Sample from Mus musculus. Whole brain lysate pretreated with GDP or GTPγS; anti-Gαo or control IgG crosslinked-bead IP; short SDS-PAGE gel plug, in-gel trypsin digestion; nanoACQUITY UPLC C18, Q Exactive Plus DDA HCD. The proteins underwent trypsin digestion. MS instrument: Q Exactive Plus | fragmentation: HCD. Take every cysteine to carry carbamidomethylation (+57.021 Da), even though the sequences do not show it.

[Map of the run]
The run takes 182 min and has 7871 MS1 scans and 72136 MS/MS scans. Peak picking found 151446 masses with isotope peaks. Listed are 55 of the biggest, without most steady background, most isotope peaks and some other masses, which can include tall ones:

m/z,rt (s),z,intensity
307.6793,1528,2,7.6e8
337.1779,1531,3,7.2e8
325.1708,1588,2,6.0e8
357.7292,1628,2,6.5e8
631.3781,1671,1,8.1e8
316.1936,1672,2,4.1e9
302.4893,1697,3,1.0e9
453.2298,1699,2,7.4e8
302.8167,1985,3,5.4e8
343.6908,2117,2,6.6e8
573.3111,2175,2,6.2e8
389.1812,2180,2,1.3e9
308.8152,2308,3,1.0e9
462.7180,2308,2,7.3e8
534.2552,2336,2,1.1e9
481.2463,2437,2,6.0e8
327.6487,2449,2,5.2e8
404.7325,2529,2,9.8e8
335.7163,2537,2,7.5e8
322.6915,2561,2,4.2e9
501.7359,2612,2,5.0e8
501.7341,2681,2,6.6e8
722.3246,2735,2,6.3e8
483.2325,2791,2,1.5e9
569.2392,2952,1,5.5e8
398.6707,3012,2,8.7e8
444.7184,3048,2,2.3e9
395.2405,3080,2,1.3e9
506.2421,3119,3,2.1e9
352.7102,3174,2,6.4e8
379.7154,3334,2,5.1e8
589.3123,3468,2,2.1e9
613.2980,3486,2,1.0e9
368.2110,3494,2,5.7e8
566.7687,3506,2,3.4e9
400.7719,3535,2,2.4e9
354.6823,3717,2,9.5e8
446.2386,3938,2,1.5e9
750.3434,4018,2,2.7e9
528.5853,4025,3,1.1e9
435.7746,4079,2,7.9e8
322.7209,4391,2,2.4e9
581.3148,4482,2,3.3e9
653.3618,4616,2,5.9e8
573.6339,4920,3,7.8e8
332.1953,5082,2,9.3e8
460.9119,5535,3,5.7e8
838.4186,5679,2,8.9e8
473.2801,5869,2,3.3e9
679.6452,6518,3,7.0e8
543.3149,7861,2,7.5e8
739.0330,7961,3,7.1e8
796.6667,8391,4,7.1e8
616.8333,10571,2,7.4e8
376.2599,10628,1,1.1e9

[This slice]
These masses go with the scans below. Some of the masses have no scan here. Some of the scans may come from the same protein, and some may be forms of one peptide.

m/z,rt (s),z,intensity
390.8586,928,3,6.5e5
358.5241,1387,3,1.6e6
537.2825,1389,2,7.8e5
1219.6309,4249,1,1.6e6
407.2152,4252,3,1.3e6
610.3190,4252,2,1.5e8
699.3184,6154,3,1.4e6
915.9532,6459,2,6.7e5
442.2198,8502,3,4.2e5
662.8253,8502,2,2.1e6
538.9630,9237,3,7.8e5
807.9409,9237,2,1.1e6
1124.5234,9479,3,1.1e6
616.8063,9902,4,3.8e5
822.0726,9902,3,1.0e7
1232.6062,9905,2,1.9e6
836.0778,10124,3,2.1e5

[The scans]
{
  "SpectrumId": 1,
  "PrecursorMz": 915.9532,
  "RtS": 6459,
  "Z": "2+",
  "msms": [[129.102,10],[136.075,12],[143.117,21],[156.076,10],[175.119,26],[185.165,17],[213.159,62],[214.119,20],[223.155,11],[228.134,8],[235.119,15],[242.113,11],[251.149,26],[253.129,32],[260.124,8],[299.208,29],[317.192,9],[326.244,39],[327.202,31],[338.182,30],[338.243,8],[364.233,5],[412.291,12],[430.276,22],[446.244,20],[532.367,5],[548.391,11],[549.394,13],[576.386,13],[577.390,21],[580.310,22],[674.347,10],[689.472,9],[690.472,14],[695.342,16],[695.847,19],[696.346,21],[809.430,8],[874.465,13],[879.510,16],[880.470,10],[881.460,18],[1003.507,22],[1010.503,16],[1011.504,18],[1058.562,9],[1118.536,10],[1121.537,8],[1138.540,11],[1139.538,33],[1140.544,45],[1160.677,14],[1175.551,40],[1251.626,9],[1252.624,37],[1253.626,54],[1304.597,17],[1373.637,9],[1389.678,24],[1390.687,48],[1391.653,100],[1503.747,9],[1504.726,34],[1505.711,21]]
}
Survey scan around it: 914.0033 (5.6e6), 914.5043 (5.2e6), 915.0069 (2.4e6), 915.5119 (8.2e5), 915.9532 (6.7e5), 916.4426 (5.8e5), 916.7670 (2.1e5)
Proposed peptide: GVGIISEGN[Deamidated]ETVEDIAAR, probability 0.99
Source protein: Sodium/potassium-transporting ATPase subunit alpha-3 (Atp1a3, Q6PIC6) (or a close relative)
Assignments:
129.102: a2
175.119: y1
214.119: b3
299.208: a4
317.192: y3
327.202: b4
430.276: y4
674.347: y6
874.465: y8
1003.507: y9
1118.536: y10
1140.544: b12-17
1175.551: y11
1304.597: y12
1373.637: y13-18
1504.726: y14

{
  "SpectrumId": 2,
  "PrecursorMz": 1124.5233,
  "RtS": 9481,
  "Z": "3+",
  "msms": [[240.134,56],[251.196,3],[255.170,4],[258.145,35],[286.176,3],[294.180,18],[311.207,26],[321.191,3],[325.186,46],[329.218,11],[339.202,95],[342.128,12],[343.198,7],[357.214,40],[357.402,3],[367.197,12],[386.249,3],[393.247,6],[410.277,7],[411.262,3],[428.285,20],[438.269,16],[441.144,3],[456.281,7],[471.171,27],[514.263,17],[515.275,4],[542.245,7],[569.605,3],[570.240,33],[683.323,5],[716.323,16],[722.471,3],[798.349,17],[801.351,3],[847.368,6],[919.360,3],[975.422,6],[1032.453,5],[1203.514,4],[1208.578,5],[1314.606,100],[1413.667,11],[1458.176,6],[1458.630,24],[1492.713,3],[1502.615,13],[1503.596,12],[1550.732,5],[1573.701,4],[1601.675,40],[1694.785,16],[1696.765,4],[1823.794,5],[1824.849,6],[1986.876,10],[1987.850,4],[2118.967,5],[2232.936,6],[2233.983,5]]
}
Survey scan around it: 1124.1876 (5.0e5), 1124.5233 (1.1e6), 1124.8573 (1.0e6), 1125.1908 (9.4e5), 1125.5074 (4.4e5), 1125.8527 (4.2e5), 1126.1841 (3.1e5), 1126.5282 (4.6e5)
Proposed peptide: unknown

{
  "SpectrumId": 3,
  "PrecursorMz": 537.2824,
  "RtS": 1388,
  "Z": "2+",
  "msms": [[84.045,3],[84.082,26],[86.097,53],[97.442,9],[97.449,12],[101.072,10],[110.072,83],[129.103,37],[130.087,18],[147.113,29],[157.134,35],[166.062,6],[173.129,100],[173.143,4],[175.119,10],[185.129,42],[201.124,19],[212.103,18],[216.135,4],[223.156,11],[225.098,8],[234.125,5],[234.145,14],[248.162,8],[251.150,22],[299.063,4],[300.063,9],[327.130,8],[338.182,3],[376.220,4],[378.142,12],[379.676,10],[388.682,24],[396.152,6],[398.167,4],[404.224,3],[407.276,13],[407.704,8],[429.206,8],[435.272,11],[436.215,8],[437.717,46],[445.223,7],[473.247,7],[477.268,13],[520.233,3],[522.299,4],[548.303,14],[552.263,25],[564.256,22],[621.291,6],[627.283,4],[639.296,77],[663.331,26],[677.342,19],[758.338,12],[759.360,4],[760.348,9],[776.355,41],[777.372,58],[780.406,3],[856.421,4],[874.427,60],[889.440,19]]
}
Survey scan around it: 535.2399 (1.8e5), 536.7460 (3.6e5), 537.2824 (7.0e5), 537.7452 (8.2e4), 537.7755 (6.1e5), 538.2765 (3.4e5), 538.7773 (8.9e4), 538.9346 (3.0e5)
Proposed peptide: ALLHSGSSSSK, probability 0.99
Source protein: Centrosomal protein of 170 kDa (Cep170, Q6A065)
Assignments:
84.082: imm. K-17
86.097: imm. L/I
110.072: imm. H
129.103: y1-18
130.087: y1-17
147.113: y1
157.134: a2
185.129: b2
216.135: y2-18
223.156: int(LH-28)
225.098: int(HS)
234.145: y2
251.150: int(LH)
338.182: int(LHS)
379.676: y8-18^2+
388.682: y8^2+
407.276: a4
435.272: b4
436.215: y9-18^2+
445.223: y9^2+
522.299: b5
552.263: y6
621.291: y7-18
639.296: y7
758.338: y8-18
776.355: y8
889.440: y9
Looks chimeric with: EEHLCTQR (2+), giving y1 175.119, b3 396.152, y3 404.224, y4 564.256, y5 677.342

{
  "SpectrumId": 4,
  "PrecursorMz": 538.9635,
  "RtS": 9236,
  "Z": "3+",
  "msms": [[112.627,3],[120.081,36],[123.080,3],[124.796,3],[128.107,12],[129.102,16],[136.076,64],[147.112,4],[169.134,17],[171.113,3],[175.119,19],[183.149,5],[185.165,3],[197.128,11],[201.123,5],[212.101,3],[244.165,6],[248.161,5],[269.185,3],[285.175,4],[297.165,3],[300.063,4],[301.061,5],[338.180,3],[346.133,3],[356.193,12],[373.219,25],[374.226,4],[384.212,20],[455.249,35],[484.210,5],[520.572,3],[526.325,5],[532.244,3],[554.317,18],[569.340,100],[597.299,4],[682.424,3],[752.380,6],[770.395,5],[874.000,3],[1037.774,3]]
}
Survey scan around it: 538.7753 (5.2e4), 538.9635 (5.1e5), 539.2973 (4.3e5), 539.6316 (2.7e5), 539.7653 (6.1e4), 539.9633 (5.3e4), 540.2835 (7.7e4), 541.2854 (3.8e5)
Proposed peptide: [Acetyl]-LLDAVDTYIPVPTR, probability 0.90
Source protein: Elongation factor Tu, mitochondrial (Tufm, Q8BFR5)
Assignments:
128.107: a1
136.076: imm. Y
169.134: int(PV-28)
171.113: int(AV)
175.119: y1
197.128: int(PV)
269.185: b2
285.175: y5^2+
356.193: y3-17
373.219: y3
384.212: b3
455.249: b4
526.325: a5
554.317: b5
569.340: y5
682.424: y6
752.380: b7-18
770.395: b7

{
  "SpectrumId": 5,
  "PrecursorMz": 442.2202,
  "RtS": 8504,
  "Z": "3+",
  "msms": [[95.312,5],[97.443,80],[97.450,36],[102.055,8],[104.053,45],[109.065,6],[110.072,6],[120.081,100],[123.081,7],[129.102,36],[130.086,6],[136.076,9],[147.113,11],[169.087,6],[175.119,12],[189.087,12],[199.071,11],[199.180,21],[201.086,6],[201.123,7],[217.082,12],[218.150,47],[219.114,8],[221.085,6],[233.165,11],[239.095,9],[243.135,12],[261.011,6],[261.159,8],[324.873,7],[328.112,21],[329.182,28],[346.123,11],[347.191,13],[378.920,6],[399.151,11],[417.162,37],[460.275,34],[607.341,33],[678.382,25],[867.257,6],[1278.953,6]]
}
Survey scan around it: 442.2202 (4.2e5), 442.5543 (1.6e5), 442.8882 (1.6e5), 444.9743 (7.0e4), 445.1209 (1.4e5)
Proposed peptide: DTEAVMAFLEAK, probability 0.99
Source protein: Centrosomal protein of 170 kDa (Cep170, Q6A065)
Assignments:
102.055: imm. E
104.053: imm. M
120.081: imm. F
129.102: y1-18
130.086: y1-17
147.113: y1
189.087: a2
199.071: b2-18
201.086: int(EA)
201.123: y2-17
217.082: b2
218.150: y2
219.114: int(AF)
233.165: int(FL-28)
243.135: int(LE)
261.159: int(FL)
328.112: b3-18
329.182: y3-18
346.123: b3
347.191: y3
399.151: b4-18
417.162: b4
460.275: y4
607.341: y5
678.382: y6

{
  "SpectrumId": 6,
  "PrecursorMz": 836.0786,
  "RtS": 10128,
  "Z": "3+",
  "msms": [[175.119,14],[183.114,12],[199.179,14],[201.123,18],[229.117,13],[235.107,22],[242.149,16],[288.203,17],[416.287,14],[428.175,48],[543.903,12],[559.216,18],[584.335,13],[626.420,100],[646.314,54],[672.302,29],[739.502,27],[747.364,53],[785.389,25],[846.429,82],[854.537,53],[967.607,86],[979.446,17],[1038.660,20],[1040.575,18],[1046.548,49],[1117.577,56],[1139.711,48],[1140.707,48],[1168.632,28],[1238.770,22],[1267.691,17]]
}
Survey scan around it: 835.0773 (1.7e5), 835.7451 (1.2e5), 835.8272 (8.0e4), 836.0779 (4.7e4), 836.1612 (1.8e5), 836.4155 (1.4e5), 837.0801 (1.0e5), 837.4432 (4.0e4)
Proposed peptide: [Acetyl]-QAADMILLDDNFASIVTGVEEGR, probability 0.40
Source protein: Sodium/potassium-transporting ATPase subunit alpha-3 (Atp1a3, Q6PIC6) (or a close relative), if the peptide is right
Assignments:
175.119: y1
183.114: int(SI-18)
201.123: int(SI)
229.117: int(LD)
428.175: b4
559.216: b5
646.314: y6
672.302: b6
747.364: y7
785.389: b7
846.429: y8
1046.548: y10
1117.577: y11

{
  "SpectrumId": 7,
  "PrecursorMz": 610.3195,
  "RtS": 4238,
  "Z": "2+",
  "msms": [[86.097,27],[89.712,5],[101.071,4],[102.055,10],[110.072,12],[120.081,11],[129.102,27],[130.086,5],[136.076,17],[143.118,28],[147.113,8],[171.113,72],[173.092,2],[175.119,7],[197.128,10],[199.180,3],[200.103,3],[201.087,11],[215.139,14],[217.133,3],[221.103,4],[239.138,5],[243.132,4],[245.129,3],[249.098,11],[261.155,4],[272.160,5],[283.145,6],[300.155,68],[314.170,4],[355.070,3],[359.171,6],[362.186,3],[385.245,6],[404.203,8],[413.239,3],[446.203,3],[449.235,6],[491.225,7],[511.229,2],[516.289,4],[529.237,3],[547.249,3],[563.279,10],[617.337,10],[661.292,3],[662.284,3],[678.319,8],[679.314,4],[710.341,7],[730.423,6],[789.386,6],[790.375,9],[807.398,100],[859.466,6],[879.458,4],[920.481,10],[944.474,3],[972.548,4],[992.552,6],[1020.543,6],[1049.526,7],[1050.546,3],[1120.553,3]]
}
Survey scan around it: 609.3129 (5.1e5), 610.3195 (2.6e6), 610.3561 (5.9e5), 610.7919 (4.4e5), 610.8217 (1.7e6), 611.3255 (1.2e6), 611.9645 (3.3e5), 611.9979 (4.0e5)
Proposed peptide: VAEIPFNSTNK, probability 0.99
Source protein: Sodium/potassium-transporting ATPase subunit alpha-3 (Atp1a3, Q6PIC6) (or a close relative)
Assignments:
86.097: imm. L/I
102.055: imm. E
120.081: imm. F
129.102: y1-18
130.086: y1-17
143.118: a2
147.113: y1
171.113: b2
173.092: int(AE-28)
201.087: int(AE)
215.139: int(EI-28)
217.133: int(PF-28)
243.132: int(EI)
245.129: int(PF)
261.155: y2
272.160: a3
300.155: b3
314.170: int(AEI)
359.171: int(PFN)
385.245: a4
404.203: y7^2+
413.239: b4
446.203: int(PFNS)
449.235: y4
547.249: int(PFNST)
563.279: y5
661.292: int(PFNSTN)
710.341: y6
789.386: y7-18
790.375: y7-17
807.398: y7
920.481: y8
1049.526: y9
1120.553: y10

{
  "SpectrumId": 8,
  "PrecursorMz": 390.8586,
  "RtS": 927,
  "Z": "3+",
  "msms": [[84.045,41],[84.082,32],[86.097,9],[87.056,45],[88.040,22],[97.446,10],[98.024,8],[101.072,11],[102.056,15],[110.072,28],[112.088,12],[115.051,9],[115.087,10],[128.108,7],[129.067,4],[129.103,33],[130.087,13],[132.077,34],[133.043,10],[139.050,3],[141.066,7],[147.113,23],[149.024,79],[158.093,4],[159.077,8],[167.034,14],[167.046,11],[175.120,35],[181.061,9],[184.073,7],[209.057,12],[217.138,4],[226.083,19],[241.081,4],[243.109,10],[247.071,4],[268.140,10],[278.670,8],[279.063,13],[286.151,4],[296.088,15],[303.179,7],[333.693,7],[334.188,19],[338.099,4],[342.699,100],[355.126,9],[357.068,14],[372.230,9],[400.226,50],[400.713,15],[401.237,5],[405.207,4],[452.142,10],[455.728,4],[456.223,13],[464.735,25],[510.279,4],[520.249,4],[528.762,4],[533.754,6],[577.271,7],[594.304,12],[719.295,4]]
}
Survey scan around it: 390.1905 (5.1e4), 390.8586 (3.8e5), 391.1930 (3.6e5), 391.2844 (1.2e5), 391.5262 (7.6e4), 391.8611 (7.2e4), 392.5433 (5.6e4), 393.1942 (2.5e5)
Proposed peptide: NQEDQRPQR, probability 0.99
Source protein: Regulator of G-protein signaling 20 (Rgs20, Q9QZB1)
Assignments:
84.045: imm. E-18
87.056: a1
88.040: imm. D
101.072: imm. Q
102.056: imm. E
112.088: imm. R-17
158.093: y1-17
175.120: y1
226.083: b2-17
243.109: b2
278.670: y4^2+
286.151: y2-17
303.179: y2
334.188: y5-17^2+
342.699: y5^2+
355.126: b3-17
400.226: y3
455.728: y7-18^2+
456.223: y7-17^2+
464.735: y7^2+
510.279: int(QRPQ)
520.249: y8-17^2+
528.762: y8^2+

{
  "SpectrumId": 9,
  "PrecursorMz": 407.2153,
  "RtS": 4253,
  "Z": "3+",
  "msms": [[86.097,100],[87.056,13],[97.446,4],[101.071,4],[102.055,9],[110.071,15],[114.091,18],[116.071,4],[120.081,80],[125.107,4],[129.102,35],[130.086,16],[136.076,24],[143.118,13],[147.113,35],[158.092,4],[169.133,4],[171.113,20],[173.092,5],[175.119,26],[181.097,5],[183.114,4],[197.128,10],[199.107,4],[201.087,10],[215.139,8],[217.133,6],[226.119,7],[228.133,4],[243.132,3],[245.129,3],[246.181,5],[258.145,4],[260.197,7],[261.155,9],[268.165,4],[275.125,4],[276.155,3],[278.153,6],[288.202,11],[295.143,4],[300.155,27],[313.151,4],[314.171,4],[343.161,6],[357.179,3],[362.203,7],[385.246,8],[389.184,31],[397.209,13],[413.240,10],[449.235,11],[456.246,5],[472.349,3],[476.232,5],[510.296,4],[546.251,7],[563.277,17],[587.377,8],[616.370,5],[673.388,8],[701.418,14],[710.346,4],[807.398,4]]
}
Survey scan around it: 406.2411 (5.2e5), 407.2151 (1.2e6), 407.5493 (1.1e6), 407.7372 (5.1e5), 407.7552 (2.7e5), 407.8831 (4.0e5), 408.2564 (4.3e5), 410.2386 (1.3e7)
The same neutral mass as scan 7, in a different charge state and at about the same time. Recurring here: scan 7's b3, b4, y1, y2, y4, y5, y6 and y7.
Proposed peptide: VAEIPFNSTNK, probability 0.99
Source protein: Sodium/potassium-transporting ATPase subunit alpha-3 (Atp1a3, Q6PIC6) (or a close relative)
Assignments:
86.097: imm. L/I
87.056: imm. N
102.055: imm. E
120.081: imm. F
129.102: y1-18
130.086: y1-17
143.118: a2
147.113: y1
171.113: b2
173.092: y3-17^2+
201.087: int(AE)
215.139: int(EI-28)
217.133: int(PF-28)
243.132: int(EI)
245.129: int(PF)
261.155: y2
300.155: b3
314.171: int(AEI)
362.203: y3
385.246: a4
413.240: b4
449.235: y4
510.296: b5
546.251: y5-17
563.277: y5
710.346: y6
807.398: y7

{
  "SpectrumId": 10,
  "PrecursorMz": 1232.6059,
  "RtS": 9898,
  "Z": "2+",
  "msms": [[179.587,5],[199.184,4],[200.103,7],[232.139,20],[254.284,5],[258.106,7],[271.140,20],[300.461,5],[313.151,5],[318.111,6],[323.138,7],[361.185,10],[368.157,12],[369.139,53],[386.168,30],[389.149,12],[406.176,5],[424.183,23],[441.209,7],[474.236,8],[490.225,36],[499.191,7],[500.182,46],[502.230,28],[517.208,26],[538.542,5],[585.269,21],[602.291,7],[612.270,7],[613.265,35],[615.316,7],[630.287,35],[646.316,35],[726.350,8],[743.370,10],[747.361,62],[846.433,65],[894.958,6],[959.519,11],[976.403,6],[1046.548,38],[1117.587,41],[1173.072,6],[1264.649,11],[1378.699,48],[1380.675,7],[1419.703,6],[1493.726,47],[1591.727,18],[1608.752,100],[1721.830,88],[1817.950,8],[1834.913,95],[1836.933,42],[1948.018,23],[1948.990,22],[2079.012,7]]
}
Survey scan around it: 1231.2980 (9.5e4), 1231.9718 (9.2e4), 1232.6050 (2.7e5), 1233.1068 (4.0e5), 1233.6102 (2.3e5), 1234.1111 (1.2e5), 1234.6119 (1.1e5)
Proposed peptide: QAADMILLDDNFASIVTGVEEGR, probability 0.99
Source protein: Sodium/potassium-transporting ATPase subunit alpha-3 (Atp1a3, Q6PIC6) (or a close relative)
Assignments:
200.103: b2
232.139: y2
258.106: int(AAD)
271.140: b3
318.111: int(ADM)
361.185: y3
368.157: b4-18
369.139: b4-17
386.168: b4
389.149: int(AADM)
490.225: y4
499.191: b5-18
500.182: b5-17
517.208: b5
613.265: b6-17
630.287: b6
646.316: y6
726.350: b7-17
743.370: b7
747.361: y7
846.433: y8
959.519: y9
1046.548: y10
1117.587: y11
1264.649: y12
1378.699: y13
1493.726: y14
1591.727: y15-17
1608.752: y15
1721.830: y16
1834.913: y17
1948.018: y18

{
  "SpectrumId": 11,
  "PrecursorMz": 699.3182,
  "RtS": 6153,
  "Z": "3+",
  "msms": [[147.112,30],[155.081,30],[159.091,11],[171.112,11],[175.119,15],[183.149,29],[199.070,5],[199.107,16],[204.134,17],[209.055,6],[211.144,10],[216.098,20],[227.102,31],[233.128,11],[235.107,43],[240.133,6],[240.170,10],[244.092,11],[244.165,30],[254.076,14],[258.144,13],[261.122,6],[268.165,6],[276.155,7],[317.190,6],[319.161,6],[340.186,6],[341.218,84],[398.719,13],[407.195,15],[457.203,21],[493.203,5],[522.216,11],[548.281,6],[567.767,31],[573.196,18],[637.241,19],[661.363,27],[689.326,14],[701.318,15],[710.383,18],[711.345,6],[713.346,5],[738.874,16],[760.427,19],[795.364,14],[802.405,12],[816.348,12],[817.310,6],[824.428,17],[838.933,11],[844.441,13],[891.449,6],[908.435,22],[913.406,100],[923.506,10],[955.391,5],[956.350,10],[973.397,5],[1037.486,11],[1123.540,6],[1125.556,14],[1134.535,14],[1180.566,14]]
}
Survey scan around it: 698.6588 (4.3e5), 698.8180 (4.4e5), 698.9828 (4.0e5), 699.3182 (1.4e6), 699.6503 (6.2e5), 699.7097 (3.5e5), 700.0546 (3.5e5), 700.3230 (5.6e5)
Proposed peptide: SQDQWDGVGPLPDCAEPPK, probability 0.99
Source protein: Catenin delta-2 (Ctnnd2, O35927)
Assignments:
147.112: y1
159.091: imm. W
171.112: y3^2+
199.070: b2-17
216.098: b2
244.165: y2
268.165: int(GPL)
341.218: y3
457.203: y8^2+
573.196: int(PDCAE)
701.318: y6
816.348: y7
817.310: b7
913.406: y8
955.391: b9-18
973.397: b9
1123.540: y10
1180.566: y11

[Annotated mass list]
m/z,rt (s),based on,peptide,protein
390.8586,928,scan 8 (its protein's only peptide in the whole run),NQEDQRPQR,Rgs20 (rests on one peptide)
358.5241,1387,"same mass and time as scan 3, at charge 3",ALLHSGSSSSK,Cep170
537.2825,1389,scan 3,ALLHSGSSSSK,Cep170
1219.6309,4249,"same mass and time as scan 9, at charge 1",VAEIPFNSTNK,Atp1a3 (or a close relative)
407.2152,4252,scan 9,VAEIPFNSTNK,Atp1a3 (or a close relative)
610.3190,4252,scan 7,VAEIPFNSTNK,Atp1a3 (or a close relative)
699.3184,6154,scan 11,SQDQWDGVGPLPDCAEPPK,Ctnnd2
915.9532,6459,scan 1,GVGIISEGN[Deamidated]ETVEDIAAR,Atp1a3 (or a close relative)
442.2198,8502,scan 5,DTEAVMAFLEAK,Cep170
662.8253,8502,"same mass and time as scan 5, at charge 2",DTEAVMAFLEAK,Cep170
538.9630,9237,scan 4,[Acetyl]-LLDAVDTYIPVPTR,Tufm
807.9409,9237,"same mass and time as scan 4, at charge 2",[Acetyl]-LLDAVDTYIPVPTR,Tufm
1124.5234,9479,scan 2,not assigned,-
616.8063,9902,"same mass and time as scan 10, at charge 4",QAADMILLDDNFASIVTGVEEGR,Atp1a3 (or a close relative)
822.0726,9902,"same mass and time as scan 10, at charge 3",QAADMILLDDNFASIVTGVEEGR,Atp1a3 (or a close relative)
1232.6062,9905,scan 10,QAADMILLDDNFASIVTGVEEGR,Atp1a3 (or a close relative)
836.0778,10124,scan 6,[Acetyl]-QAADMILLDDNFASIVTGVEEGR (only a guess),"Atp1a3 (or a close relative), if the peptide is right"

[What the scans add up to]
- Scans 1, 7, 9 and 10: 3 peptides of Sodium/potassium-transporting ATPase subunit alpha-3 (Atp1a3, Q6PIC6). These scans cover residues 467-477, 620-637 and 734-756 of its 1013 residues. Each could also come from a close relative. Scan 6 may belong here too.
- Scans 3 and 5: 2 peptides of Centrosomal protein of 170 kDa (Cep170, Q6A065). These scans cover residues 711-721 and 887-898 of its 1588 residues.